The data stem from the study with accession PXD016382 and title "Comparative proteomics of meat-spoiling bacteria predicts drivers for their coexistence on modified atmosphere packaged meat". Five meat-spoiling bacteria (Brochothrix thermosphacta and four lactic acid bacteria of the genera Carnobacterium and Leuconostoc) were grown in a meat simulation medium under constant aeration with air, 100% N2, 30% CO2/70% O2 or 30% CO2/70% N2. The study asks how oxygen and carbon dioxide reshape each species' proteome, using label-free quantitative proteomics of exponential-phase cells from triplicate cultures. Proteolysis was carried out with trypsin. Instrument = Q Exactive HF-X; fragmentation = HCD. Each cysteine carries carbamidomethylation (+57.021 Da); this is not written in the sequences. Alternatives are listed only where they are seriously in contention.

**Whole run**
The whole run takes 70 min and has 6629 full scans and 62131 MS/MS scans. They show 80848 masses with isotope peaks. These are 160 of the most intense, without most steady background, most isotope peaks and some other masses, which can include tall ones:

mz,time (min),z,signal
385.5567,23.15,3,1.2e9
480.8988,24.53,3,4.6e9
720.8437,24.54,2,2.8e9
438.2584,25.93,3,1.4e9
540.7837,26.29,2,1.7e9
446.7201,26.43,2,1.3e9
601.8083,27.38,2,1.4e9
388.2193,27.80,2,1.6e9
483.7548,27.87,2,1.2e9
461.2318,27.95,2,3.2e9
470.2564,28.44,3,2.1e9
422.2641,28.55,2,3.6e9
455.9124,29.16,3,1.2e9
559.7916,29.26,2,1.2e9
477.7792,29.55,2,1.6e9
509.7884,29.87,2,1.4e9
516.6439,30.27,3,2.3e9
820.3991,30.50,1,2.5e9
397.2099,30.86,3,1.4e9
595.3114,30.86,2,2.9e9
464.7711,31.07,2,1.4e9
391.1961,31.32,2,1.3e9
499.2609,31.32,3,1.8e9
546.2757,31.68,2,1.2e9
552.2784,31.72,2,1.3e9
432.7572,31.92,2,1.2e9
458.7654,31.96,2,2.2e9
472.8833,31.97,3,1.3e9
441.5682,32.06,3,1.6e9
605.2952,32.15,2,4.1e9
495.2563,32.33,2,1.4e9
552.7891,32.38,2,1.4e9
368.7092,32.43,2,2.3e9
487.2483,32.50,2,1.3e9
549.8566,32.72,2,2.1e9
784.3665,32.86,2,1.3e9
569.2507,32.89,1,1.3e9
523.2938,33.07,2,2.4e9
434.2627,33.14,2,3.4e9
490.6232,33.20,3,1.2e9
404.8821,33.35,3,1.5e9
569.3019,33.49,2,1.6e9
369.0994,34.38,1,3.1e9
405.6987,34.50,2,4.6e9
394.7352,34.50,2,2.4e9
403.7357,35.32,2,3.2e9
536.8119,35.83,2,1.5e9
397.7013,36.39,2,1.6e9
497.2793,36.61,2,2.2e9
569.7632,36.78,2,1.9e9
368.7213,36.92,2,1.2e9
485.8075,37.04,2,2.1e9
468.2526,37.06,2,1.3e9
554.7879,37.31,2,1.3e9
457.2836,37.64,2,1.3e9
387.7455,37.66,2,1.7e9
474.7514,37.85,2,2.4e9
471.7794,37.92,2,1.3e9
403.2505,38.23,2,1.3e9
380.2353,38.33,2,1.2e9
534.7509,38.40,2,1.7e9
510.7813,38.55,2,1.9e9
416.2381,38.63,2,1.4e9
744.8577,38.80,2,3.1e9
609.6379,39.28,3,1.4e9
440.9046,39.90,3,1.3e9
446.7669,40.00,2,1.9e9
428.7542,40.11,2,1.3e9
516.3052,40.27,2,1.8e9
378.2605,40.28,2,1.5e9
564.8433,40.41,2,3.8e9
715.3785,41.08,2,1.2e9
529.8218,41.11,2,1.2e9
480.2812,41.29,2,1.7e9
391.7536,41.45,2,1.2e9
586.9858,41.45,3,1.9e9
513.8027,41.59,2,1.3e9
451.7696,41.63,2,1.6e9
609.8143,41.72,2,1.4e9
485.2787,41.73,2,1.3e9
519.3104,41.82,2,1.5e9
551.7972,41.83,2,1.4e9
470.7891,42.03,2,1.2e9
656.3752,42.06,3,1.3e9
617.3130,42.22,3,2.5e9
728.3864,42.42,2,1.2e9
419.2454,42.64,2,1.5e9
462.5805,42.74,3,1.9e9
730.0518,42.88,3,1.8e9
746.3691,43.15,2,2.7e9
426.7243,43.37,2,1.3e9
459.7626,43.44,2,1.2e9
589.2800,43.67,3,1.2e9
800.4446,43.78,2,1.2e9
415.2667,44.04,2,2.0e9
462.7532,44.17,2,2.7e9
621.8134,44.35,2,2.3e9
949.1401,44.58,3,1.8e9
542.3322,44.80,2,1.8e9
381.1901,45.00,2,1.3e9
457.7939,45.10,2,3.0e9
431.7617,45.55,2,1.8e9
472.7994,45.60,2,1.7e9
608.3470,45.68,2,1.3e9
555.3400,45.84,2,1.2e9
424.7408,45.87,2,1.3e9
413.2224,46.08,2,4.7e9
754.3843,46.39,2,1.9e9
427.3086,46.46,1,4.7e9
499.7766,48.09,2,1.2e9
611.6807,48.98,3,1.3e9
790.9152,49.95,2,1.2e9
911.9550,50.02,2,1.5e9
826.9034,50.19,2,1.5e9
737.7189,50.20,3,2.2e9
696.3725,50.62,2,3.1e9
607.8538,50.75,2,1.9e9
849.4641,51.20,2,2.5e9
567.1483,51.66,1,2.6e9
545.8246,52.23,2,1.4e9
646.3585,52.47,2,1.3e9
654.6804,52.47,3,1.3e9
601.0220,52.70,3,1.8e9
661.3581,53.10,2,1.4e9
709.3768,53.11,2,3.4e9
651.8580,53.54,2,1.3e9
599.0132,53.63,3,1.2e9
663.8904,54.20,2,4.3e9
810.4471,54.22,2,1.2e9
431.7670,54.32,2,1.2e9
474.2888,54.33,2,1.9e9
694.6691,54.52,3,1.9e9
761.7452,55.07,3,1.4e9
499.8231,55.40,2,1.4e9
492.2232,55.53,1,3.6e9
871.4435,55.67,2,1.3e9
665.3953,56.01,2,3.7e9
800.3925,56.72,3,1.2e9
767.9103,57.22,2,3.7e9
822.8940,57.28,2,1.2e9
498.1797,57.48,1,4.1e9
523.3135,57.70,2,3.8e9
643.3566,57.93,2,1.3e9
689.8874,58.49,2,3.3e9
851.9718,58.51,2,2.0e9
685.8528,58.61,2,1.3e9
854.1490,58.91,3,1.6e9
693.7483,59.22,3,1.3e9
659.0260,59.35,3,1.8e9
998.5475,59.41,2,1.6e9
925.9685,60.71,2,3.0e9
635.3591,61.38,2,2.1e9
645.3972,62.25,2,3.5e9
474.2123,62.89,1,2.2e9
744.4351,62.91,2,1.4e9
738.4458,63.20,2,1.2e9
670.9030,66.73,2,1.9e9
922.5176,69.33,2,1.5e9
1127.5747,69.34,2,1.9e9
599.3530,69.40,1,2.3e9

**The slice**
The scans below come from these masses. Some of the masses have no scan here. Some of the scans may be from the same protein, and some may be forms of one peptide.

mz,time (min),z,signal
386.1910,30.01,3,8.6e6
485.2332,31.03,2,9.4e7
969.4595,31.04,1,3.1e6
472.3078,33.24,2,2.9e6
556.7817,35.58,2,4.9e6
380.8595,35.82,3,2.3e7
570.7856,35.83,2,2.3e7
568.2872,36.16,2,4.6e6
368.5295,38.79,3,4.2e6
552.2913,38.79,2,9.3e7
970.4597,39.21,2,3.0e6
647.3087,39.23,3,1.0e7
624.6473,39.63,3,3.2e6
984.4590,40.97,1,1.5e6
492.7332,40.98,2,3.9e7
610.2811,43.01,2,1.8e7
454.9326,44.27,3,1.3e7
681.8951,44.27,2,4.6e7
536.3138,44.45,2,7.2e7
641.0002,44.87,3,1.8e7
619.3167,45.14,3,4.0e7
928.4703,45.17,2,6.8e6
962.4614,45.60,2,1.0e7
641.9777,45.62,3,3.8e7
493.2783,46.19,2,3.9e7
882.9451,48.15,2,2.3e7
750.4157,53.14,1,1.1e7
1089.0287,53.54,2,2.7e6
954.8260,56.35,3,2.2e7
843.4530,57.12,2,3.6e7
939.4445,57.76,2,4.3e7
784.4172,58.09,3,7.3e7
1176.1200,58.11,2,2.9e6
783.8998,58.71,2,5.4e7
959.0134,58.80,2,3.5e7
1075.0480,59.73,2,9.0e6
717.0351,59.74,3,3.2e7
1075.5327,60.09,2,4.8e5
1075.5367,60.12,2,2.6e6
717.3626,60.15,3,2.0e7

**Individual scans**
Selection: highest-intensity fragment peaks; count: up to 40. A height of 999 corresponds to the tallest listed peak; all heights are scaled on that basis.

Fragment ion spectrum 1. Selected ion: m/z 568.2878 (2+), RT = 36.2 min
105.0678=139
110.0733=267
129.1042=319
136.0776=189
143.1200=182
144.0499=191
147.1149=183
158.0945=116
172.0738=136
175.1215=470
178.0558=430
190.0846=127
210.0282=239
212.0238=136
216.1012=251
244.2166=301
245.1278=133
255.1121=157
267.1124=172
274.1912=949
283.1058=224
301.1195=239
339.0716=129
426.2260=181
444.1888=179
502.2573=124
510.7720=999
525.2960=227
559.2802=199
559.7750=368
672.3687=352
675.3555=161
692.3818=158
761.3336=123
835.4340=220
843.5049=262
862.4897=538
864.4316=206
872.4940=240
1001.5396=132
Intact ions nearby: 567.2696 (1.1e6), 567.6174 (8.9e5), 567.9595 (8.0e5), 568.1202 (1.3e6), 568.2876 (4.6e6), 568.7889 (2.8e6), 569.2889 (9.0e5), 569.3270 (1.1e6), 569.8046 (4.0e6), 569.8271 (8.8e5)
Hits:
1. DRGDW[Dioxidation]VISR 0.90
Ions assigned: 175.12 is y1, 692.38 is y5, 864.43 is y7, 510.77 is y8²⁺, 444.19 is b4, 761.33 is b6, 158.09 is y1-NH3, 245.13 is y2-NH3, 675.36 is y5-NH3, 502.26 is y8-NH3²⁺, 255.11 is b2-NH3, 559.28 is prec-H2O²⁺, 559.78 is prec-NH3²⁺

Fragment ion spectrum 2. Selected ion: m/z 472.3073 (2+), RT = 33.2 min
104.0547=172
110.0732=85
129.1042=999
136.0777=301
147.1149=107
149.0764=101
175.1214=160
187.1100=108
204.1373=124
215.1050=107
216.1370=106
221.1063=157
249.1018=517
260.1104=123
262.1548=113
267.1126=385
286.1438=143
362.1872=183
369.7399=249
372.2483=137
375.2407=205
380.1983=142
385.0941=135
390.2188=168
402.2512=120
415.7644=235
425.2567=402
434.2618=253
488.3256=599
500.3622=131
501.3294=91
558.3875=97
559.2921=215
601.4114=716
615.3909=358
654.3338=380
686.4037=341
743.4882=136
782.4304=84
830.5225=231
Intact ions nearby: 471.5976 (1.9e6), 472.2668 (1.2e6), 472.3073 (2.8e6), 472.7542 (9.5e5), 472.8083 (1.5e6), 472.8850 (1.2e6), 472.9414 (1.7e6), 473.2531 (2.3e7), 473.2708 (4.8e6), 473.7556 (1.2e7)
Hits:
1. ISKDIIVR 0.90
Ions assigned: 175.12 is y1, 500.36 is y4, 615.39 is y5, 743.49 is y6, 372.25 is y6²⁺, 830.52 is y7, 415.76 is y7²⁺

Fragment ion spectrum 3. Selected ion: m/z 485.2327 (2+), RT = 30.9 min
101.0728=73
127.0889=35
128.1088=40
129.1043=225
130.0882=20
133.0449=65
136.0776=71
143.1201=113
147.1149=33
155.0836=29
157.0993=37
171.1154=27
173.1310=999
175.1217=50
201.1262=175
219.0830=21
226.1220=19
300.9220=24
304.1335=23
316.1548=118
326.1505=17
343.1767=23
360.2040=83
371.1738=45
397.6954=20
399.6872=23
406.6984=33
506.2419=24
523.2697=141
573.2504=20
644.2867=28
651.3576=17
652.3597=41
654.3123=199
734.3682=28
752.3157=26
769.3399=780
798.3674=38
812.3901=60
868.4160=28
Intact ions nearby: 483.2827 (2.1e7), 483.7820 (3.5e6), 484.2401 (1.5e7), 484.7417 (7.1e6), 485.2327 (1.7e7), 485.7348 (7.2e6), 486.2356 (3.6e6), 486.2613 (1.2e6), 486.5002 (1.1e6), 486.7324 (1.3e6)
Hits:
1. TVDMYGQR 0.99
Ions assigned: 175.12 is y1, 360.20 is y3, 523.27 is y4, 654.31 is y5, 769.34 is y6, 868.42 is y7, 201.13 is b2, 316.15 is b3, 343.18 is y3-NH3, 506.24 is y4-NH3, 752.32 is y6-NH3, 173.13 is a2, 101.07 is imm Q, 136.08 is imm Y

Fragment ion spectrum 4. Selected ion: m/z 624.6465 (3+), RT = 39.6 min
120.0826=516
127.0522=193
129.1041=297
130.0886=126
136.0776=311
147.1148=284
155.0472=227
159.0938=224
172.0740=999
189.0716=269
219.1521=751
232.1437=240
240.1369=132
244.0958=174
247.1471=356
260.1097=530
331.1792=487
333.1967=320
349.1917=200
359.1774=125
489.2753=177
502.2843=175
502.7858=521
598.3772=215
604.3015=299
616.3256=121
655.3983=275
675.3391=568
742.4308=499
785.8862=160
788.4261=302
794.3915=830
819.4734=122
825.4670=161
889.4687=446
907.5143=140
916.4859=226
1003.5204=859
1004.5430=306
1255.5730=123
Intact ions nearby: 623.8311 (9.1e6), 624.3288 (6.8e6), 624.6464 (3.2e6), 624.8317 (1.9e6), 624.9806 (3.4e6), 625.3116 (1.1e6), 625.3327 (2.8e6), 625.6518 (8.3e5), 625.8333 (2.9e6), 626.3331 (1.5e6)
Hits:
1. GNLPVREEQWQADW[Oxidation]K 0.25
2. GNLPVREEQW[Oxidation]QADWK 0.10
The peaks do not settle the modification site.
Ions assigned (first sequence): 147.11 is y1, 349.19 is y2, 794.39 is y12²⁺, 172.07 is b2, 130.09 is y1-NH3, 331.18 is y2-H2O, 155.05 is b2-NH3, 159.09 is imm W

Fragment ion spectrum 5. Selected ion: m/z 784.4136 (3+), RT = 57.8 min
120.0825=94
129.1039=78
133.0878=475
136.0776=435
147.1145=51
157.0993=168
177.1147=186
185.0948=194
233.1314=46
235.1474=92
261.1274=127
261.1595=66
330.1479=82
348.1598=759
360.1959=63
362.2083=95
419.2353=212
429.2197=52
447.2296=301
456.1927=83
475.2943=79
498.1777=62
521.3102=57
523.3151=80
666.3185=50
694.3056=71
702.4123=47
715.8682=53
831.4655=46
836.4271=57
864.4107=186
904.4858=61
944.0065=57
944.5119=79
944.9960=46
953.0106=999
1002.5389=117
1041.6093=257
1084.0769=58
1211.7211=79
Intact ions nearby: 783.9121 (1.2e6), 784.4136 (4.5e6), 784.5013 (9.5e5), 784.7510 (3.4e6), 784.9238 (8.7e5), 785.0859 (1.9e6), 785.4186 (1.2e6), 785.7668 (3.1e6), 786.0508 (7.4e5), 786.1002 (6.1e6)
Hits:
1. SPYVPGWDTHGLPIEQVLTNK 0.99
Ions assigned: 147.11 is y1, 261.16 is y2, 362.21 is y3, 475.29 is y4, 831.47 is y7, 1041.61 is y9, 521.31 is y9²⁺, 1211.72 is y11, 904.49 is y16²⁺, 953.01 is y17²⁺, 1002.54 is y18²⁺, 1084.08 is y19²⁺, 185.09 is b2, 348.16 is b3, 447.23 is b4, 129.10 is y1-H2O, 944.01 is y17-H2O²⁺, 330.15 is b3-H2O, 429.22 is b4-H2O, 157.10 is a2, 419.24 is a4, 233.13 is PY-CO internal, 261.13 is PY internal, 360.20 is PYV internal, 456.19 is PGWD internal, 694.31 is PGWDTH internal, 136.08 is imm Y, 944.51 is y17-H2O²⁺ 13C

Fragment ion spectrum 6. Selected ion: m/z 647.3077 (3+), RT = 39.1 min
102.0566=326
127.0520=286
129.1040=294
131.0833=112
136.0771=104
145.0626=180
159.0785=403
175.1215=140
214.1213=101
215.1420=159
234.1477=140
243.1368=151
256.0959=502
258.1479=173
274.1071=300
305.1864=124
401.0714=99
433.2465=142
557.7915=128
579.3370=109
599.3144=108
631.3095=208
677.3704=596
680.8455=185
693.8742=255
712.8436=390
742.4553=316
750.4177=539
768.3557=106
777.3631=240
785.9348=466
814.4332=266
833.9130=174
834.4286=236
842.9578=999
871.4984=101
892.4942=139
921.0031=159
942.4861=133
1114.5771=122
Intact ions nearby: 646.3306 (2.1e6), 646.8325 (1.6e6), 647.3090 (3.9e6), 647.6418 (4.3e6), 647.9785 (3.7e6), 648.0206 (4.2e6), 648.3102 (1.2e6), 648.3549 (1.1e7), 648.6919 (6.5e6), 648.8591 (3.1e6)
Hits:
1. GSELEYM[Oxidation]TAQHPLYER 0.99
Ions assigned: 175.12 is y1, 677.37 is y5, 814.43 is y6, 942.49 is y7, 1114.58 is y9, 557.79 is y9²⁺, 631.31 is y10²⁺, 712.84 is y11²⁺, 777.36 is y12²⁺, 833.91 is y13²⁺, 145.06 is b2, 274.11 is b3, 599.31 is y10-CH4SO²⁺, 680.85 is y11-CH4SO²⁺, 768.36 is y12-H2O²⁺, 127.05 is b2-H2O, 256.10 is b3-H2O, 102.06 is imm E, 136.08 is imm Y

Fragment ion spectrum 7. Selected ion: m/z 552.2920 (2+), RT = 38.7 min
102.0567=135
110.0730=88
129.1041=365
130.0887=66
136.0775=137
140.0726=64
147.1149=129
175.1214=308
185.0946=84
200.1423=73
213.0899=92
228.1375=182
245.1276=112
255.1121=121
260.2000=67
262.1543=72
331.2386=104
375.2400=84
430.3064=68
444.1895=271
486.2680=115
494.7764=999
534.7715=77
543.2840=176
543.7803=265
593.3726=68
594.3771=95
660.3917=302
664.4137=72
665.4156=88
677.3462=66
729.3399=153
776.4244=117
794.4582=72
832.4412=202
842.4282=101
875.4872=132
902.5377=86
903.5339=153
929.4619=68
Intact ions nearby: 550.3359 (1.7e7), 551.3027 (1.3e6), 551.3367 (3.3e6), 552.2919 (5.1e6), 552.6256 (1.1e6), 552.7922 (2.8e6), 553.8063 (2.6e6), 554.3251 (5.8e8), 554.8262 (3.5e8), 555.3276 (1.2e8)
Relative to scan 1, the neutral mass is about 31.99 Da lighter. Shared peaks include that scan's b4 and y1. Shifted by that mass, divided by the ion's charge: scan 1's b6 to 729.34, y5 to 660.39, y7 to 832.44, y8²⁺ to 494.78.
Hits:
1. DRGDWVISR 0.99
Ions assigned: 175.12 is y1, 262.15 is y2, 375.24 is y3, 660.39 is y5, 832.44 is y7, 494.78 is y8²⁺, 444.19 is b4, 729.34 is b6, 842.43 is b7, 929.46 is b8, 245.13 is y2-NH3, 486.27 is y8-NH3²⁺, 255.11 is b2-NH3, 543.28 is prec-H2O²⁺, 543.78 is prec-NH3²⁺

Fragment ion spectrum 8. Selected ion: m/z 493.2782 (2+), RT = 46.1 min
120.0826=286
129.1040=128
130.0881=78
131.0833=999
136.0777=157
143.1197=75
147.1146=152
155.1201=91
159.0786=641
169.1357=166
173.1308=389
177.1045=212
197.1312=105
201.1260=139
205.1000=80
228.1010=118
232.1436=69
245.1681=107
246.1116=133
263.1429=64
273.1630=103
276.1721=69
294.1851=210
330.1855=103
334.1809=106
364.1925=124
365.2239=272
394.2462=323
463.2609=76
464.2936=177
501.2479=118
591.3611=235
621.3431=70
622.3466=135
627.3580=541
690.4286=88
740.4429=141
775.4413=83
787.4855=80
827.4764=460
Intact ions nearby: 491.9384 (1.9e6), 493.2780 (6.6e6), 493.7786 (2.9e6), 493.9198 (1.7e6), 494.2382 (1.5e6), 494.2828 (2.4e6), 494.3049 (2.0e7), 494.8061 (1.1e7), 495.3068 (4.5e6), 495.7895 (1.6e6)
Hits:
1. SASIYVAFK 0.99
Ions assigned: 147.11 is y1, 294.19 is y2, 365.22 is y3, 464.29 is y4, 627.36 is y5, 740.44 is y6, 827.48 is y7, 159.08 is b2, 246.11 is b3, 129.10 is y1-H2O, 130.09 is y1-NH3, 276.17 is y2-H2O, 228.10 is b3-H2O, 131.08 is a2, 173.13 is SI-CO internal, 201.13 is SI internal, 263.14 is YV internal, 334.18 is YVA internal, 364.19 is SIY internal, 463.26 is SIYV internal, 120.08 is imm F, 136.08 is imm Y

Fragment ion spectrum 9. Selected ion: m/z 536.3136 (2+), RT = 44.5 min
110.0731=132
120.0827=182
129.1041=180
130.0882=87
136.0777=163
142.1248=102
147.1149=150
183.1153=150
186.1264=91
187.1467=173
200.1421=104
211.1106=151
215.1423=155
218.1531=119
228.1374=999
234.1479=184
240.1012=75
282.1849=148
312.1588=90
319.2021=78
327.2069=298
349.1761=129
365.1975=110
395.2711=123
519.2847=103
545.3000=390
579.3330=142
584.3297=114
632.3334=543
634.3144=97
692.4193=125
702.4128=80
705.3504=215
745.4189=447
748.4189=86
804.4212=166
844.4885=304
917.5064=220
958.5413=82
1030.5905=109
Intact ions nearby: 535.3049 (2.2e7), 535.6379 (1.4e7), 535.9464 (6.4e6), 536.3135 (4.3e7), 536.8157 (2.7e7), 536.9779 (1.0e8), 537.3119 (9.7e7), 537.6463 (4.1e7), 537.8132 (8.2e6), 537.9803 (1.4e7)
Hits:
1. LNVLSPVDSK 0.99
Ions assigned: 147.11 is y1, 234.15 is y2, 349.18 is y3, 545.30 is y5, 632.33 is y6, 745.42 is y7, 844.49 is y8, 958.54 is y9, 228.14 is b2, 327.21 is b3, 129.10 is y1-H2O, 130.09 is y1-NH3, 211.11 is b2-NH3, 200.14 is a2, 312.16 is PVD internal
Likely co-fragmented peptide: LTVQHILVADEATAK (3+, m/z 536.98): 215.14 is b2, 218.15 is y2, 319.20 is y3, 519.28 is y5, 579.33 is b5, 634.31 is y6, 692.42 is b6, 705.35 is y7, 804.42 is y8, 917.51 is y9, 1030.59 is y10

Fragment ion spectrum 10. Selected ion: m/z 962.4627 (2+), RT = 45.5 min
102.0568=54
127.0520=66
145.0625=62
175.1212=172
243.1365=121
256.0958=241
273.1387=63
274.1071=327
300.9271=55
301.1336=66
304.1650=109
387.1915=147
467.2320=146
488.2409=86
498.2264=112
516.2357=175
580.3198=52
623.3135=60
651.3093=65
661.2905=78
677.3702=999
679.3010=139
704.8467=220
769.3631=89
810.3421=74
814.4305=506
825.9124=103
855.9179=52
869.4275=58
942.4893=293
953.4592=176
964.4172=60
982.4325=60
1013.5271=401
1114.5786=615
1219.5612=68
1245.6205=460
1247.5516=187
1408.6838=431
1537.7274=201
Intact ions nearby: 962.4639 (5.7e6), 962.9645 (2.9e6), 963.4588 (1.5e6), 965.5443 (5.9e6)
Compared with scan 6, this peptide measures about 15.99 Da lighter. The peaks in common include that scan's b2, b3, y1, y5, y6, y7 and y9. Shifted by that mass, divided by the ion's charge: scan 6's y10²⁺ to 623.31, y11²⁺ to 704.85, y12²⁺ to 769.36, y13²⁺ to 825.91.
Hits:
1. GSELEYMTAQHPLYER 0.99
Ions assigned: 175.12 is y1, 304.17 is y2, 467.23 is y3, 580.32 is y4, 677.37 is y5, 814.43 is y6, 942.49 is y7, 1013.53 is y8, 1114.58 is y9, 1245.62 is y10, 623.31 is y10²⁺, 1408.68 is y11, 704.85 is y11²⁺, 1537.73 is y12, 769.36 is y12²⁺, 825.91 is y13²⁺, 145.06 is b2, 274.11 is b3, 387.19 is b4, 516.24 is b5, 679.30 is b6, 810.34 is b7, 982.43 is b9, 1247.55 is b11, 127.05 is b2-H2O, 256.10 is b3-H2O, 498.23 is b5-H2O, 661.29 is b6-H2O, 964.42 is b9-H2O, 488.24 is a5, 651.31 is a6, 1219.56 is a11, 953.46 is prec-H2O²⁺, 243.14 is EL internal, 102.06 is imm E

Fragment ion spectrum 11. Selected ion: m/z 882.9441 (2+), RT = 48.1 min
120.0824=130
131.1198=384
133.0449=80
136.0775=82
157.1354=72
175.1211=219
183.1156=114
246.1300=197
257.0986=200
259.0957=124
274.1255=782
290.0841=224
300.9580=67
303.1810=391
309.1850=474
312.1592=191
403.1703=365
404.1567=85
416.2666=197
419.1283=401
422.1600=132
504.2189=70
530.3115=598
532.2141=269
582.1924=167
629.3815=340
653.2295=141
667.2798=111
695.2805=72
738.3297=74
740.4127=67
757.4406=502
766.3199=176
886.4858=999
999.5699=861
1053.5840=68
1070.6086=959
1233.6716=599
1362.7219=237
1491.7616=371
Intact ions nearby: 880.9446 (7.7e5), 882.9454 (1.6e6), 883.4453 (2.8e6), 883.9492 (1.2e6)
Hits:
1. LCEEYALEQVNIQR 0.99
Ions assigned: 175.12 is y1, 303.18 is y2, 416.27 is y3, 530.31 is y4, 629.38 is y5, 757.44 is y6, 886.49 is y7, 999.57 is y8, 1070.61 is y9, 1233.67 is y10, 1362.72 is y11, 1491.76 is y12, 274.13 is b2, 403.17 is b3, 532.21 is b4, 695.28 is b5, 766.32 is b6, 740.41 is y6-NH3, 1053.58 is y9-NH3, 246.13 is a2, 504.22 is a4, 667.28 is a5, 259.10 is EE internal, 290.08 is CE internal, 419.13 is CEE internal, 422.16 is EEY internal, 582.19 is CEEY internal, 133.04 is imm C(cam), 136.08 is imm Y

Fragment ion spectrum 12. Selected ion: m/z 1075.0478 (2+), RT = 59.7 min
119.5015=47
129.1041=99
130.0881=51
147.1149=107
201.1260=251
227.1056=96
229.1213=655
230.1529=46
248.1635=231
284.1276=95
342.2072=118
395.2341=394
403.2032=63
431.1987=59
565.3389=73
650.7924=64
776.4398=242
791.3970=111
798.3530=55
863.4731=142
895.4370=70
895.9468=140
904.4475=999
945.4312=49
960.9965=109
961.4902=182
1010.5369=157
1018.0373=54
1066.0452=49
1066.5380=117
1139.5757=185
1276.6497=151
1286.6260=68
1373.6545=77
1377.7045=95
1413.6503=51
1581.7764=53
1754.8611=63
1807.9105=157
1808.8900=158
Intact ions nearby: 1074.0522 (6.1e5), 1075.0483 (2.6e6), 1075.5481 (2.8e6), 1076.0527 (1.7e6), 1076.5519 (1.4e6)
Hits:
1. DLLPEGFTHEFSPNGIFTK 0.99
Ions assigned: 147.11 is y1, 248.16 is y2, 395.23 is y3, 565.34 is y5, 776.44 is y7, 863.47 is y8, 1010.54 is y9, 1276.65 is y11, 1377.70 is y12, 1581.78 is y14, 791.40 is y14²⁺, 904.45 is y16²⁺, 961.00 is y17²⁺, 229.12 is b2, 342.21 is b3, 1286.63 is b11, 1373.65 is b12, 1754.86 is b16, 129.10 is y1-H2O, 130.09 is y1-NH3, 230.15 is y2-H2O, 895.44 is y16-H2O²⁺, 201.13 is a2, 1066.05 is prec-H2O²⁺, 1066.54 is prec-NH3²⁺, 227.11 is PE internal, 284.13 is PEG internal, 431.20 is PEGF internal, 895.95 is y16-H2O²⁺ 13C, 961.49 is y17²⁺ 13C

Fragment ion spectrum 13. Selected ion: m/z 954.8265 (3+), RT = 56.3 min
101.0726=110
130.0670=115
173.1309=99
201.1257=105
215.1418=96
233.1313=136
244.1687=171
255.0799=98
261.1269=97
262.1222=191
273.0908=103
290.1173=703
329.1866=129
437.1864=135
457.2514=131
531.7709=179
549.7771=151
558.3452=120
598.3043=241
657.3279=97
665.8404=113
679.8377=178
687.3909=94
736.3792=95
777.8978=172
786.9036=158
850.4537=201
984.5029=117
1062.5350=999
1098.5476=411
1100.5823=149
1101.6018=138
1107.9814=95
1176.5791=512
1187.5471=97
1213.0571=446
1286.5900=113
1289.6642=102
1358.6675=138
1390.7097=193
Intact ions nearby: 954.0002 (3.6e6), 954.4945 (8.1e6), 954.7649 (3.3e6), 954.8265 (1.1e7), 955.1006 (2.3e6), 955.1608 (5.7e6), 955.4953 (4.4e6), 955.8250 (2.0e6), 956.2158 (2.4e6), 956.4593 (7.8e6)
Hits:
1. RLGVAGEWDNPYITLNPDYEAAQIR isolated at M+1 0.90
Ions assigned: 558.35 is y5, 687.39 is y6, 850.45 is y7, 1062.54 is y9, 531.77 is y9²⁺, 1176.58 is y10, 1289.66 is y11, 1390.71 is y12, 984.50 is b9, 1098.55 is b10, 549.78 is b10²⁺, 598.30 is b11²⁺, 1358.67 is b12, 679.84 is b12²⁺, 736.38 is b13²⁺, 786.90 is b14²⁺, 777.90 is b14-H2O²⁺, 215.14 is IT internal, 233.13 is PY-CO internal, 261.13 is PY internal, 329.19 is TLN internal, 101.07 is imm Q

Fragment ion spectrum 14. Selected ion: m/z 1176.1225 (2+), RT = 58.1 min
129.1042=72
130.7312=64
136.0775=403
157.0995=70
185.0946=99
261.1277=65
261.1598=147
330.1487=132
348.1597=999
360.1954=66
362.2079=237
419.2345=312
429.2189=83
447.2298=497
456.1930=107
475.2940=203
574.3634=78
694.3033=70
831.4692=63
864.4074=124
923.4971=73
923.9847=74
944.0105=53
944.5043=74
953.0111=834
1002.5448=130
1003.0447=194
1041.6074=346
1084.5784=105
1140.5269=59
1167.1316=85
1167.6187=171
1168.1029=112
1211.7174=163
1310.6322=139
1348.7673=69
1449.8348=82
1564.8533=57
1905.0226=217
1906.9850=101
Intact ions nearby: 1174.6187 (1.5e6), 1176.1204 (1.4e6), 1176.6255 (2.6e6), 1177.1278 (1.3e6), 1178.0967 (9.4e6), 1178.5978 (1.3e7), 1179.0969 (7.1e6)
Same neutral mass as scan 5, at another charge and at about the same time. The peaks in common include that scan's y2, y3, y4, y7, y9, y11, y17²⁺ and y18²⁺.
Hits:
1. SPYVPGWDTHGLPIEQVLTNK 0.99
Ions assigned: 261.16 is y2, 362.21 is y3, 475.29 is y4, 574.36 is y5, 831.47 is y7, 1041.61 is y9, 1211.72 is y11, 1348.77 is y12, 1449.83 is y13, 1564.85 is y14, 1905.02 is y17, 953.01 is y17²⁺, 1002.54 is y18²⁺, 185.09 is b2, 348.16 is b3, 447.23 is b4, 1140.53 is b10, 1310.63 is b12, 129.10 is y1-H2O, 944.01 is y17-H2O²⁺, 944.50 is y17-NH3²⁺, 330.15 is b3-H2O, 429.22 is b4-H2O, 157.10 is a2, 419.23 is a4, 261.13 is PY internal, 360.20 is PYV internal, 456.19 is PGWD internal, 694.30 is PGWDTH internal, 136.08 is imm Y, 1003.04 is y18²⁺ 13C

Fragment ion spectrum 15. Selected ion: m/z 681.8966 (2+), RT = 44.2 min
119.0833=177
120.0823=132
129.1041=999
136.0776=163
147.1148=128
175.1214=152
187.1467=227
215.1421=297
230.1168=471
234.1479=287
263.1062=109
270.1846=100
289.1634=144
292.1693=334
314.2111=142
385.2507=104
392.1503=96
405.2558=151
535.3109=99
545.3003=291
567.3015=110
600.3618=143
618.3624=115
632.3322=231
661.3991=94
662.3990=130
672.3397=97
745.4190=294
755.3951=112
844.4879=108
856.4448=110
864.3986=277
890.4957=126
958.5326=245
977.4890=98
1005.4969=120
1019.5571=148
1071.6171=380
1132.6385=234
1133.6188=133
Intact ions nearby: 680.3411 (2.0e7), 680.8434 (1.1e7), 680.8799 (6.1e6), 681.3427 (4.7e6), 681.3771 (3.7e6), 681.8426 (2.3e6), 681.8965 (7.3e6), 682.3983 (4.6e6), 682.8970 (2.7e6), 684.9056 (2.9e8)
Compared with scan 9, the neutral mass is about 291.17 Da heavier. Recurring here: that scan's y1, y2, y5, y6, y7, y8 and y9.
Hits:
1. YKLNVLSPVDSK 0.99
Ions assigned: 147.11 is y1, 234.15 is y2, 545.30 is y5, 632.33 is y6, 745.42 is y7, 844.49 is y8, 958.53 is y9, 1071.62 is y10, 600.36 is y11²⁺, 292.17 is b2, 405.26 is b3, 129.10 is y1-H2O, 136.08 is imm Y

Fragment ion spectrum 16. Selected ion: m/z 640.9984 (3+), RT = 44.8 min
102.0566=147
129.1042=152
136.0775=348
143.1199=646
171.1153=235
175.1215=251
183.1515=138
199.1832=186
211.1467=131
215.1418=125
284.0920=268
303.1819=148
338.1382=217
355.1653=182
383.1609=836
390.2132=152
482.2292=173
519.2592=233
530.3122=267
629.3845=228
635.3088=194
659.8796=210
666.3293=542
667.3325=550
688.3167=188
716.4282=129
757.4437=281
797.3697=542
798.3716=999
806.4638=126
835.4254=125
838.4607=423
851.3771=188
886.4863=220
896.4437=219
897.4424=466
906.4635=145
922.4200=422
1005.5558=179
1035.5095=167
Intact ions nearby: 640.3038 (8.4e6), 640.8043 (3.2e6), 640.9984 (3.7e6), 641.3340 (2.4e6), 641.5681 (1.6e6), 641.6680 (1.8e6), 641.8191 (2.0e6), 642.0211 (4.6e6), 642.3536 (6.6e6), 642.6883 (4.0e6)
Compared with scan 11, the neutral mass is about 156.10 Da heavier. Recurring here: scan 11's y1, y2, y4, y5, y6 and y7. Moved by the same mass: that scan's b4 to 688.32 (b5 here), b5 to 851.38 (b6 here), b6 to 922.42 (b7 here).
Hits:
1. RLCEEYALEQVNIQR 0.99
Ions assigned: 175.12 is y1, 303.18 is y2, 530.31 is y4, 629.38 is y5, 757.44 is y6, 886.49 is y7, 688.32 is b5, 851.38 is b6, 922.42 is b7, 1035.51 is b8, 102.06 is imm E, 136.08 is imm Y

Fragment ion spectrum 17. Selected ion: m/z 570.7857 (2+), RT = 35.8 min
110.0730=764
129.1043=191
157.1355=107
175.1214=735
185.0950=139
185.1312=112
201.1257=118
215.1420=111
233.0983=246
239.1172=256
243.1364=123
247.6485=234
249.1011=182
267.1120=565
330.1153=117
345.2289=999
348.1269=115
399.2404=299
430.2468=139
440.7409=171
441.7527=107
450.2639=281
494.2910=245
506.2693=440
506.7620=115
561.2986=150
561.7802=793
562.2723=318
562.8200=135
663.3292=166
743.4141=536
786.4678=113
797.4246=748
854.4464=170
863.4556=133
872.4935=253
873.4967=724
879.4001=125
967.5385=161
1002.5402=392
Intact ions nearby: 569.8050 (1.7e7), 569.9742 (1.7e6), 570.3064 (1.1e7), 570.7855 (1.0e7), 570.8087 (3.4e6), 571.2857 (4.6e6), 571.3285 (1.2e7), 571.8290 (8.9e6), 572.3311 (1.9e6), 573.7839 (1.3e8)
Hits:
1. EMSLADYRR 0.95
Ions assigned: 175.12 is y1, 494.29 is y3, 440.74 is y7²⁺, 348.13 is b3, 663.33 is y5-NH3, 330.12 is b3-H2O, 233.10 is a2, 561.78 is prec-H2O²⁺, 562.27 is prec-NH3²⁺

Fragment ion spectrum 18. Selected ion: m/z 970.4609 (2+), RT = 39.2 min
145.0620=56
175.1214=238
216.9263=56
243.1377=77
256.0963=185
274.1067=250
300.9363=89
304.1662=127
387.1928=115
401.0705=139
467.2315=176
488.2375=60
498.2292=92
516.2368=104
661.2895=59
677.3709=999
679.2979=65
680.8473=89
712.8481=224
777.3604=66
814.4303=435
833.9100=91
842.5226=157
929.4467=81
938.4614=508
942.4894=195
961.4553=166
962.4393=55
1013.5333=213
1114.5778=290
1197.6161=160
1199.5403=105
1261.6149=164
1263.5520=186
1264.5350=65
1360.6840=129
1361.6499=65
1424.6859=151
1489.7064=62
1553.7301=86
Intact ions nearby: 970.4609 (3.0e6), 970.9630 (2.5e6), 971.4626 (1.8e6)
The same neutral mass as scan 6, at another charge and at about the same time. Recurring here: that scan's y1, y5, y6, y7, y9, y11²⁺, y12²⁺ and y13²⁺.
Hits:
1. GSELEYM[Oxidation]TAQHPLYER 0.99
Ions assigned: 175.12 is y1, 304.17 is y2, 467.23 is y3, 677.37 is y5, 814.43 is y6, 942.49 is y7, 1013.53 is y8, 1114.58 is y9, 1261.61 is y10, 1424.69 is y11, 712.85 is y11²⁺, 1553.73 is y12, 777.36 is y12²⁺, 833.91 is y13²⁺, 145.06 is b2, 274.11 is b3, 387.19 is b4, 516.24 is b5, 679.30 is b6, 1263.55 is b11, 1197.62 is y10-CH4SO, 1360.68 is y11-CH4SO, 680.85 is y11-CH4SO²⁺, 256.10 is b3-H2O, 498.23 is b5-H2O, 661.29 is b6-H2O, 938.46 is prec-CH4SO²⁺, 961.46 is prec-H2O²⁺, 243.14 is EL internal

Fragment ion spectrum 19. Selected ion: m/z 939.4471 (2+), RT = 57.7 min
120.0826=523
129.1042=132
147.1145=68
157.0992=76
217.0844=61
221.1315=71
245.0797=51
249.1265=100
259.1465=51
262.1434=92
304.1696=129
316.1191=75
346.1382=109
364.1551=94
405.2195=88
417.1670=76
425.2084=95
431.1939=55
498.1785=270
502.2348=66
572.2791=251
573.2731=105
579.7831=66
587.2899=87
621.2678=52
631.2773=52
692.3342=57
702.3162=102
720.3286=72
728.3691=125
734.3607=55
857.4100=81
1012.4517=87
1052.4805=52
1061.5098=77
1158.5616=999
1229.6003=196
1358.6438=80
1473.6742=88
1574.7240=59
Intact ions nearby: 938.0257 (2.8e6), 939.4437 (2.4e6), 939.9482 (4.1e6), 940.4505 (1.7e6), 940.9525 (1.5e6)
Hits:
1. GVFTDEAPGFEGVFYDK 0.99
Ions assigned: 147.11 is y1, 262.14 is y2, 425.21 is y3, 572.28 is y4, 728.37 is y6, 857.41 is y7, 1061.51 is y9, 1158.56 is y10, 579.78 is y10²⁺, 1229.60 is y11, 1358.64 is y12, 1473.67 is y13, 1574.72 is y14, 157.10 is b2, 304.17 is b3, 405.22 is b4, 720.33 is b7, 502.23 is b5-H2O, 631.28 is b6-H2O, 702.32 is b7-H2O, 129.10 is a2, 692.33 is a7, 217.08 is TD internal, 221.13 is FT-CO internal, 245.08 is DE internal, 249.13 is FT internal, 316.12 is DEA internal, 364.16 is FTD internal, 417.17 is TDEA internal, 587.29 is PGFEGV internal, 120.08 is imm F

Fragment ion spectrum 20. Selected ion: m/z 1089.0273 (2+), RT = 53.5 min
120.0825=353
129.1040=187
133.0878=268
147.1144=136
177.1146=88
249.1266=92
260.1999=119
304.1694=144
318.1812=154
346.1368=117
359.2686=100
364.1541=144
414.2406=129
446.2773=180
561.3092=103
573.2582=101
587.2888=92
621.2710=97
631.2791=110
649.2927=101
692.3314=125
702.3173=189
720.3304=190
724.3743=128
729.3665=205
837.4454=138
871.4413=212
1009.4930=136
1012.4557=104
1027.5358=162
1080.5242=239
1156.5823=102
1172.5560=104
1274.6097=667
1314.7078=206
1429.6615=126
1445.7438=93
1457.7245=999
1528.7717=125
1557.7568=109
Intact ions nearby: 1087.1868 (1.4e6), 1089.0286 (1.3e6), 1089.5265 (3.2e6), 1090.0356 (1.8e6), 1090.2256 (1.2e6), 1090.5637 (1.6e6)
Relative to scan 19, this peptide measures about 299.16 Da heavier. The peaks in common include that scan's b3, b7 and y1. Moved by the same mass: that scan's y2 to 561.31 (y5 here), y3 to 724.37 (y6 here), y4 to 871.44 (y7 here), y6 to 1027.54 (y9 here), y7 to 1156.58 (y10 here).
Hits:
1. GVFTDEAPGFEGVFYDKGNK 0.99
Ions assigned: 147.11 is y1, 318.18 is y3, 446.28 is y4, 561.31 is y5, 724.37 is y6, 871.44 is y7, 1027.54 is y9, 1156.58 is y10, 1457.72 is y13, 729.37 is y13²⁺, 1528.77 is y14, 304.17 is b3, 649.29 is b6, 720.33 is b7, 631.28 is b6-H2O, 702.32 is b7-H2O, 129.10 is a2, 692.33 is a7, 1080.52 is prec-NH3²⁺, 249.13 is FT internal, 364.15 is FTD internal, 587.29 is PGFEGV internal, 120.08 is imm F

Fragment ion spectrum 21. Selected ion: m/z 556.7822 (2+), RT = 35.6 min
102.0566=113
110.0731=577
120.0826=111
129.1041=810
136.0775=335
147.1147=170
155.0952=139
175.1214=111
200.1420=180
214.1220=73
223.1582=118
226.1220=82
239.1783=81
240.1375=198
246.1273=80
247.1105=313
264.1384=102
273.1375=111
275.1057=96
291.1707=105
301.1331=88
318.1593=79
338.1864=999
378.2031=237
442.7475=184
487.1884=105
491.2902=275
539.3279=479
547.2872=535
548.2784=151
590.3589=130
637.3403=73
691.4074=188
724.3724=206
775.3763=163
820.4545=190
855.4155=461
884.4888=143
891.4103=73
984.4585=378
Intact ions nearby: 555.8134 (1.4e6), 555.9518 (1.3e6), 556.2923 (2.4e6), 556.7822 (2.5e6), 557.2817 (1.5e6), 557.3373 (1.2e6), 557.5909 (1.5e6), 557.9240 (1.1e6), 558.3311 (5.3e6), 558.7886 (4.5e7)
Hits:
1. KEMSLADYR 0.99
Ions assigned: 175.12 is y1, 338.19 is y2, 637.34 is y5, 724.37 is y6, 855.42 is y7, 984.46 is y8, 775.38 is b7, 240.14 is b2-H2O, 102.06 is imm E, 136.08 is imm Y
Likely co-fragmented peptide: QYETVLSGSK (2+, m/z 556.29): 147.11 is y1, 291.17 is y3, 378.20 is y4, 491.29 is y5, 590.36 is y6, 691.41 is y7, 820.45 is y8

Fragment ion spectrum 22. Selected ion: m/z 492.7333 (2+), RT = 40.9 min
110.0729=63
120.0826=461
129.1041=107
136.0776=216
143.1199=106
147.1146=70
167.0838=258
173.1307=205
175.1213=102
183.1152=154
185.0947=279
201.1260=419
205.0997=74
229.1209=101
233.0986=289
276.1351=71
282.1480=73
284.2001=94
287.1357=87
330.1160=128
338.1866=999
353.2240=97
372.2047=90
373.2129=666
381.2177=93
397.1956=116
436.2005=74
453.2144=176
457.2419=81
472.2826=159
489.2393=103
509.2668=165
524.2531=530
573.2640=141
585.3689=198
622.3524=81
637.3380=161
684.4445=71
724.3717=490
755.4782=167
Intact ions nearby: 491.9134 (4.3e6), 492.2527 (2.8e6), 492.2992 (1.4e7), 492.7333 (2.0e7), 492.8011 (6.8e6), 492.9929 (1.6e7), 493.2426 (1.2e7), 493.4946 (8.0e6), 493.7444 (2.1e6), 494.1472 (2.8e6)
Compared with scan 21, the neutral mass is about 128.10 Da lighter. Shared peaks include scan 21's y1, y2, y5 and y6.
Hits:
1. EMSLADYR 0.99
Ions assigned: 175.12 is y1, 338.19 is y2, 453.21 is y3, 524.25 is y4, 637.34 is y5, 724.37 is y6, 330.12 is b3-H2O, 233.10 is a2, 136.08 is imm Y
Likely co-fragmented peptide: EVAVIVPEK (2+, m/z 492.30): 147.11 is y1, 229.12 is b2, 373.21 is y3, 472.28 is y4, 585.37 is y5, 755.48 is y7

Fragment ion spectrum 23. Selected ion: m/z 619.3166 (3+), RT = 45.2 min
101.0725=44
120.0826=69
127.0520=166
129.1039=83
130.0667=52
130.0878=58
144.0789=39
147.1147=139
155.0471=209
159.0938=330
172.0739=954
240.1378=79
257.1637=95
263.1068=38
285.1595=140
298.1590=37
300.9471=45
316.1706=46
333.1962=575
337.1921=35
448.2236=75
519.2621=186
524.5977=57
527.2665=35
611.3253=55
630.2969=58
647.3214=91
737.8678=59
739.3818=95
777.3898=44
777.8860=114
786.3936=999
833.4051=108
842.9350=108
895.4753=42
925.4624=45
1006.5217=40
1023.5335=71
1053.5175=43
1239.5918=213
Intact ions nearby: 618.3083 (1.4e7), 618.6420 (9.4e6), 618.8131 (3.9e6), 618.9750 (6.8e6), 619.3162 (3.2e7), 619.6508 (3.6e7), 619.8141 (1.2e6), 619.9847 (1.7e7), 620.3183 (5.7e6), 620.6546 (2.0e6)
Hits:
1. GNLPVREEQWQADWK 0.99
Ions assigned: 147.11 is y1, 333.20 is y2, 448.22 is y3, 519.26 is y4, 647.32 is y5, 833.41 is y6, 737.87 is y11²⁺, 786.39 is y12²⁺, 524.60 is y12³⁺, 842.94 is y13²⁺, 172.07 is b2, 285.16 is b3, 895.48 is b8, 1023.53 is b9, 129.10 is y1-H2O, 130.09 is y1-NH3, 316.17 is y2-NH3, 630.30 is y5-NH3, 777.39 is y12-H2O²⁺, 777.89 is y12-NH3²⁺, 155.05 is b2-NH3, 144.08 is a2, 257.16 is a3, 611.33 is PVREE internal, 739.38 is PVREEQ internal, 101.07 is imm Q, 159.09 is imm W

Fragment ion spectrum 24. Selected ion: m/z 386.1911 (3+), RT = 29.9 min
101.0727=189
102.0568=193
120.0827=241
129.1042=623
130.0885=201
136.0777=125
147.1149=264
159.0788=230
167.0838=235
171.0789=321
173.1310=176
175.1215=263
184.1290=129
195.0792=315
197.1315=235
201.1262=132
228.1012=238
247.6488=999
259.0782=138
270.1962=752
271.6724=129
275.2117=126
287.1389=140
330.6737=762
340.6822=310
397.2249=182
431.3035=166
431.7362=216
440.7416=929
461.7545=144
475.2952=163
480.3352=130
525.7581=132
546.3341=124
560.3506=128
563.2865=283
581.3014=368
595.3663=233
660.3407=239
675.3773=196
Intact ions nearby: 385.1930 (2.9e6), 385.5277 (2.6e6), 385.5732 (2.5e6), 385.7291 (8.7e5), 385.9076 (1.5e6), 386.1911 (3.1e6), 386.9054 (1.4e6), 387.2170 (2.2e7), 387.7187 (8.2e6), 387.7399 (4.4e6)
Hits:
1. EM[Oxidation]SLADYRR 0.99
Ions assigned: 175.12 is y1, 247.65 is y3²⁺, 340.68 is y5²⁺, 397.22 is y6²⁺, 440.74 is y7²⁺, 431.74 is y7-H2O²⁺, 259.08 is b2-H2O, 102.06 is a1, 136.08 is imm Y
Likely co-fragmented peptide: RLPIDEGVKK (3+, m/z 385.57): 147.11 is y1, 270.20 is b2, 275.21 is y2, 431.30 is y4, 480.34 is b4, 560.35 is y5, 595.37 is b5, 675.38 is y6

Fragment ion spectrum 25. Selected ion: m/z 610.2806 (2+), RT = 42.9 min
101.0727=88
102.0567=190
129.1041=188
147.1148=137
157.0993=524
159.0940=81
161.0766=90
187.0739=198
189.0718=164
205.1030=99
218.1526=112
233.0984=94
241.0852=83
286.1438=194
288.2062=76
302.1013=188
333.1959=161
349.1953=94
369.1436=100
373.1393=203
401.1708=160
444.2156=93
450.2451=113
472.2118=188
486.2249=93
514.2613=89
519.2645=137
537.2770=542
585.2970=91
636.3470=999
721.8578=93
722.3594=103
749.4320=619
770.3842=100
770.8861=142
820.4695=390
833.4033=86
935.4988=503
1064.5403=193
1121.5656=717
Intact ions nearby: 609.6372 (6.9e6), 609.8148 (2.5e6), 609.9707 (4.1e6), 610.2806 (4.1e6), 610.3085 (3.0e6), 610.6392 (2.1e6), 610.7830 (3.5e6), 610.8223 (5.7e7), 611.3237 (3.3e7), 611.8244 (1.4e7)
Compared with scan 23, this peptide measures about 636.38 Da lighter. Recurring here: that scan's y1, y2, y4 and y6.
Hits:
1. EEQWQADWK 0.90
Ions assigned: 147.11 is y1, 333.20 is y2, 519.26 is y4, 833.40 is y6, 241.09 is b2-H2O, 369.14 is b3-H2O, 102.06 is a1, 159.09 is imm W

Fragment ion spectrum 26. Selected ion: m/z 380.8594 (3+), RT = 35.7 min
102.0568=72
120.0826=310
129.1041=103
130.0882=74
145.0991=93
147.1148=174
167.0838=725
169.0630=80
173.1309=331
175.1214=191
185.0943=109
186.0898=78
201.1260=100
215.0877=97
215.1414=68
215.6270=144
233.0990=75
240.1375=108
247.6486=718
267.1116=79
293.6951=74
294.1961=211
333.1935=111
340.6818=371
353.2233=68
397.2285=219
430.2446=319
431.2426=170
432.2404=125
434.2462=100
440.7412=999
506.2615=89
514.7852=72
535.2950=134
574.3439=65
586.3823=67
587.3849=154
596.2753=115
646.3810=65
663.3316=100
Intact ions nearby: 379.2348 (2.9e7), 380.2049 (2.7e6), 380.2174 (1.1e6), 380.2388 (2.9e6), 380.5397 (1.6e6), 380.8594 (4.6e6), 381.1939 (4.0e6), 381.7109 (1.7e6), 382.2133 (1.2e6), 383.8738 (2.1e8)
Against scan 24, the neutral mass is about 16.00 Da lighter. Recurring here: scan 24's y1, y3²⁺, y5²⁺, y6²⁺ and y7²⁺.
Hits:
1. EMSLADYRR 0.99
Ions assigned: 175.12 is y1, 247.65 is y3²⁺, 340.68 is y5²⁺, 397.23 is y6²⁺, 440.74 is y7²⁺, 506.26 is y8²⁺, 663.33 is y5-NH3, 102.06 is a1, 233.10 is a2

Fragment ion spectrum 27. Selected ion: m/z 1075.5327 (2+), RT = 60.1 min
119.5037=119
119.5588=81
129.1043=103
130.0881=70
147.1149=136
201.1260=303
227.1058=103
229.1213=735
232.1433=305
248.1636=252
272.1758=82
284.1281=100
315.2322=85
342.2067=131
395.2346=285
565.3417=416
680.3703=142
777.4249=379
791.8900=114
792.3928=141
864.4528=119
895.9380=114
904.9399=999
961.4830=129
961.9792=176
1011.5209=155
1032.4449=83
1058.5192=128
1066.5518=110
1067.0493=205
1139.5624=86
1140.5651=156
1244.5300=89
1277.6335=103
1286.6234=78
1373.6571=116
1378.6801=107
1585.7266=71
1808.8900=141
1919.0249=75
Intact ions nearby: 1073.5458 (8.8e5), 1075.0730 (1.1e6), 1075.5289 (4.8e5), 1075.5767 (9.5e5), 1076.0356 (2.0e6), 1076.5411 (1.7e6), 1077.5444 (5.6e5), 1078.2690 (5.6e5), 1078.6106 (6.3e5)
Relative to scan 12, this peptide measures about 0.97 Da heavier. Shared peaks include scan 12's b2, b3, b11, b12, y1, y2, y3 and y5. Shifted by that mass: that scan's y7 to 777.42, y8 to 864.45, y9 to 1011.52, y11 to 1277.63, y12 to 1378.68.
Hits:
1. DLLPEGFTHEFSPN[Deamidated]GIFTK 0.90
Ions assigned: 147.11 is y1, 248.16 is y2, 395.23 is y3, 565.34 is y5, 680.37 is y6, 777.42 is y7, 864.45 is y8, 1011.52 is y9, 1140.57 is y10, 1277.63 is y11, 1378.68 is y12, 791.89 is y14²⁺, 904.94 is y16²⁺, 961.48 is y17²⁺, 229.12 is b2, 342.21 is b3, 1286.62 is b11, 1373.66 is b12, 1585.73 is b14, 129.10 is y1-H2O, 130.09 is y1-NH3, 895.94 is y16-H2O²⁺, 201.13 is a2, 227.11 is PE internal, 284.13 is PEG internal, 792.39 is y14²⁺ 13C, 961.98 is y17²⁺ 13C

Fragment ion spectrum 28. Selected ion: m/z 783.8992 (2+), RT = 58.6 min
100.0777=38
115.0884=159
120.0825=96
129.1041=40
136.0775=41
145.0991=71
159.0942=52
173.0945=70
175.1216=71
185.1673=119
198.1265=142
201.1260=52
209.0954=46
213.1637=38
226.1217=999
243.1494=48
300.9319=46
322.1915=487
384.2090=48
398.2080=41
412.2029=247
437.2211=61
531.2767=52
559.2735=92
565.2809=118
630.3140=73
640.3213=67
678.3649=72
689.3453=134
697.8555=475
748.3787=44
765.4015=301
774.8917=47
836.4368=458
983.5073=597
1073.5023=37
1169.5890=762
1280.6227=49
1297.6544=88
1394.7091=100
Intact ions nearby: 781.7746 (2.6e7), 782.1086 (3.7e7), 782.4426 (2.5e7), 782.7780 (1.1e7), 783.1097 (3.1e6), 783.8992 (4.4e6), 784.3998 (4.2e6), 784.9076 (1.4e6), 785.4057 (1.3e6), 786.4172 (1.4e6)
Hits:
1. ATPQWFASIQDFR 0.99
Ions assigned: 175.12 is y1, 322.19 is y2, 437.22 is y3, 565.28 is y4, 678.36 is y5, 765.40 is y6, 836.44 is y7, 983.51 is y8, 1169.59 is y9, 1297.65 is y10, 1394.71 is y11, 697.86 is y11²⁺, 748.38 is y12²⁺, 173.09 is b2, 398.21 is b4, 1280.62 is y10-NH3, 640.32 is y10-H2O²⁺, 689.35 is y11-NH3²⁺, 145.10 is a2, 774.89 is prec-H2O²⁺, 198.13 is PQ-CO internal, 201.13 is SI internal, 226.12 is PQ internal, 412.20 is PQW internal, 559.27 is PQWF internal, 630.31 is PQWFA internal, 120.08 is imm F, 159.09 is imm W

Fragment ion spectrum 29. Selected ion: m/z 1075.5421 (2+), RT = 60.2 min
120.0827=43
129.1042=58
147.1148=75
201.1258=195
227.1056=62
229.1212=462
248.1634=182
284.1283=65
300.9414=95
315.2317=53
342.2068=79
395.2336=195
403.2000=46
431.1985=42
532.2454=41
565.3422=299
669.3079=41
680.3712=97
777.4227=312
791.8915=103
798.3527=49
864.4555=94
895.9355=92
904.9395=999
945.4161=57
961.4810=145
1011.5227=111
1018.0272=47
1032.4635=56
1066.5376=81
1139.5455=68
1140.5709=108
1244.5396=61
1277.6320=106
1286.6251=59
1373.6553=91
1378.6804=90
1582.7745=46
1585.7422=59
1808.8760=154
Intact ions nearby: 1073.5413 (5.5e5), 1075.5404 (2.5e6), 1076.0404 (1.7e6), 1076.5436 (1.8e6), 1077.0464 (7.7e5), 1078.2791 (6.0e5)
Same precursor as scan 27 and at about the same time. The peaks in common include that scan's y8, y9, y10, y11, y12, y14²⁺, y16²⁺ and y17²⁺.
Hits:
1. DLLPEGFTHEFSPN[Deamidated]GIFTK 0.99
Ions assigned: 147.11 is y1, 248.16 is y2, 395.23 is y3, 565.34 is y5, 680.37 is y6, 777.42 is y7, 864.46 is y8, 1011.52 is y9, 1140.57 is y10, 1277.63 is y11, 1378.68 is y12, 1582.77 is y14, 791.89 is y14²⁺, 1808.88 is y16, 904.94 is y16²⁺, 961.48 is y17²⁺, 1018.03 is y18²⁺, 229.12 is b2, 342.21 is b3, 1139.55 is b10, 1286.63 is b11, 1373.66 is b12, 1585.74 is b14, 129.10 is y1-H2O, 895.94 is y16-H2O²⁺, 201.13 is a2, 1066.54 is prec-H2O²⁺, 227.11 is PE internal, 284.13 is PEG internal, 431.20 is PEGF internal, 532.25 is PEGFT internal, 669.31 is PEGFTH internal, 120.08 is imm F

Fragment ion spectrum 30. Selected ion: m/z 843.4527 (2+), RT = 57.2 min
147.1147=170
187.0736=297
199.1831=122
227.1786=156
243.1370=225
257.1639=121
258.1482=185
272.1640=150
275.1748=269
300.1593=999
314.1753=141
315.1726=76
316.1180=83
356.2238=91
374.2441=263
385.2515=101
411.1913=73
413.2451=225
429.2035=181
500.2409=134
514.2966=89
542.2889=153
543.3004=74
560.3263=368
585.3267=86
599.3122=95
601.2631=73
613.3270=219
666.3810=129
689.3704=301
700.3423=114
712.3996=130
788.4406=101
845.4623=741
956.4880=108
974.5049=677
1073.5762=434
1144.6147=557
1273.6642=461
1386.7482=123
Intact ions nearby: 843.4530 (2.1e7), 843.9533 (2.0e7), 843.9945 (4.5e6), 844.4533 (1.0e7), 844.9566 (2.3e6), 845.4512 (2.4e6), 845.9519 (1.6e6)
Hits:
1. GEILEAVEGVEWVQK 0.99
Ions assigned: 147.11 is y1, 275.17 is y2, 374.24 is y3, 560.33 is y4, 689.37 is y5, 788.44 is y6, 845.46 is y7, 974.50 is y8, 1073.58 is y9, 1144.61 is y10, 1273.66 is y11, 1386.75 is y12, 187.07 is b2, 300.16 is b3, 413.25 is b4, 542.29 is b5, 613.33 is b6, 712.40 is b7, 257.16 is y2-H2O, 258.15 is y2-NH3, 543.30 is y4-NH3, 956.49 is y8-H2O, 272.16 is a3, 385.25 is a4, 514.30 is a5, 199.18 is IL-CO internal, 227.18 is IL internal, 243.14 is EI internal, 314.18 is LEA internal, 356.22 is EIL internal, 429.20 is EAVE internal

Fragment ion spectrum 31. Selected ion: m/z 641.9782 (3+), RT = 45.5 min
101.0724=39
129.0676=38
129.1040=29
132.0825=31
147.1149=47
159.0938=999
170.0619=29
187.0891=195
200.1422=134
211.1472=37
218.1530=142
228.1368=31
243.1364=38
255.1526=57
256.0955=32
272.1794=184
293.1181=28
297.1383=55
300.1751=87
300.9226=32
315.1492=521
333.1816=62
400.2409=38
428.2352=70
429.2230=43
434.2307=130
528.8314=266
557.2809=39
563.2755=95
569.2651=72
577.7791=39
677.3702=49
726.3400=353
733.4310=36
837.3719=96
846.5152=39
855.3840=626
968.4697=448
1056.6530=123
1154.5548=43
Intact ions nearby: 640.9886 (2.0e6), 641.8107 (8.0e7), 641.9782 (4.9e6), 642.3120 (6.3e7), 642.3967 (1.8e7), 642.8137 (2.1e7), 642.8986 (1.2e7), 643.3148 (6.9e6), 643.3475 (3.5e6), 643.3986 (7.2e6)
Hits:
1. GSELEYMTAQHPLYER 0.60
Ions assigned: 677.37 is y5, 563.28 is y4-NH3, 256.10 is b3-H2O, 101.07 is imm Q

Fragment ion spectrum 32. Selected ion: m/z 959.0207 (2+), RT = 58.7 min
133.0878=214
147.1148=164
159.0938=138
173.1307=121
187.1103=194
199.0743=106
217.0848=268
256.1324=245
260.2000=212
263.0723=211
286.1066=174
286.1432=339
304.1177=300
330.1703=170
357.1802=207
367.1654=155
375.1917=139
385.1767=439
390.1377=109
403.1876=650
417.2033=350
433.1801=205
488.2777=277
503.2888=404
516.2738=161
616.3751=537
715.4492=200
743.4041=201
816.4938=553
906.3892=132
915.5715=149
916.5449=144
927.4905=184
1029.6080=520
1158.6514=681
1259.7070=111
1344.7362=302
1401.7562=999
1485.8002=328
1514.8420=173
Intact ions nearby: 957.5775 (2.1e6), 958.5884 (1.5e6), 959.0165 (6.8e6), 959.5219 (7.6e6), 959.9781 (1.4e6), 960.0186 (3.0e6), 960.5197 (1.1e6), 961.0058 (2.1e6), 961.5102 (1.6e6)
Hits:
1. VSSEIGWENVTVLNELK 0.90
Ions assigned: 147.11 is y1, 260.20 is y2, 503.29 is y4, 616.38 is y5, 715.45 is y6, 816.49 is y7, 915.57 is y8, 1029.61 is y9, 1158.65 is y10, 1344.74 is y11, 1401.76 is y12, 1514.84 is y13, 187.11 is b2, 403.19 is b4, 516.27 is b5, 256.13 is b3-H2O, 385.18 is b4-H2O, 375.19 is a4, 488.28 is a5, 199.07 is SE-H2O internal, 217.08 is SE internal, 286.11 is SSE-H2O internal, 304.12 is SSE internal, 330.17 is SEI internal, 357.18 is LNE internal, 417.20 is SSEI internal, 159.09 is imm W

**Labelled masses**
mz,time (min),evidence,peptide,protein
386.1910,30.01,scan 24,EM[Oxidation]SLADYRR,ileS
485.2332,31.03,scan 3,TVDMYGQR,ileS
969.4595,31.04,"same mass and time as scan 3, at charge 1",TVDMYGQR,ileS
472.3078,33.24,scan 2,ISKDIIVR,ileS
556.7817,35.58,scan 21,KEMSLADYR,ileS
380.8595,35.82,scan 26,EMSLADYRR,ileS
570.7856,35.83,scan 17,EMSLADYRR,ileS
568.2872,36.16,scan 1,DRGDW[Dioxidation]VISR,ileS
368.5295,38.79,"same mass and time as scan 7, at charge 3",DRGDWVISR,ileS
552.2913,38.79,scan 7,DRGDWVISR,ileS
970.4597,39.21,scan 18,GSELEYM[Oxidation]TAQHPLYER,ileS
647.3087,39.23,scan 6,GSELEYM[Oxidation]TAQHPLYER,ileS
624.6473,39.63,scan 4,GNLPVREEQWQADW[Oxidation]K (only a guess),"ileS, if the peptide is right"
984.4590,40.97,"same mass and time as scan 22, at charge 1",EMSLADYR,ileS
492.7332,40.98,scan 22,EMSLADYR,ileS
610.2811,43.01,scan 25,EEQWQADWK,ileS
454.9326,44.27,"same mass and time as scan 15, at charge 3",YKLNVLSPVDSK,ileS
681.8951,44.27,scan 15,YKLNVLSPVDSK,ileS
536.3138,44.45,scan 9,LNVLSPVDSK,ileS
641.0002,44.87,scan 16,RLCEEYALEQVNIQR,ileS
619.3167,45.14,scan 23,GNLPVREEQWQADWK,ileS
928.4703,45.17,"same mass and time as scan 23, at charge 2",GNLPVREEQWQADWK,ileS
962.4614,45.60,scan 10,GSELEYMTAQHPLYER,ileS
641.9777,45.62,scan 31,GSELEYMTAQHPLYER (uncertain),"ileS, if the peptide is right"
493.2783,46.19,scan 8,SASIYVAFK,ileS
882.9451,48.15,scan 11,LCEEYALEQVNIQR,ileS
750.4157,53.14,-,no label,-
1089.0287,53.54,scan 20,GVFTDEAPGFEGVFYDKGNK,ileS
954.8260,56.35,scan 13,RLGVAGEWDNPYITLNPDYEAAQIR isolated at M+1,ileS
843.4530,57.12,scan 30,GEILEAVEGVEWVQK,ileS
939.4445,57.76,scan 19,GVFTDEAPGFEGVFYDK,ileS
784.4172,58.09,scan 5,SPYVPGWDTHGLPIEQVLTNK,ileS
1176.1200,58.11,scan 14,SPYVPGWDTHGLPIEQVLTNK,ileS
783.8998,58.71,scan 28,ATPQWFASIQDFR,ileS
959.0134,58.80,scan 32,VSSEIGWENVTVLNELK,ileS
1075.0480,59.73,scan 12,DLLPEGFTHEFSPNGIFTK,ileS
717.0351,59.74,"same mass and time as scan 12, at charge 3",DLLPEGFTHEFSPNGIFTK,ileS
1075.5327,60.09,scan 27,DLLPEGFTHEFSPN[Deamidated]GIFTK,ileS
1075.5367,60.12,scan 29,DLLPEGFTHEFSPN[Deamidated]GIFTK,ileS
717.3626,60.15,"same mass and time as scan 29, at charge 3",DLLPEGFTHEFSPN[Deamidated]GIFTK,ileS

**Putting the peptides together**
- Scans 1, 2, 3, 5, 6, 7, 8, 9, 10, 11, 12, 13, 14, 15, 16, 17, 18, 19, 20, 21, 22, 23, 24, 25, 26, 27, 28, 29, 30 and 32: 22 peptides of Isoleucine--tRNA ligase (ileS, A0AAW9KAK8). These scans cover residues 18-40, 72-79, 88-108, 113-136, 141-165, 205-213, 271-303, 339-370, 406-433, 445-453 and 500-518 of its 927 residues. Scans 4 and 31 may belong here too.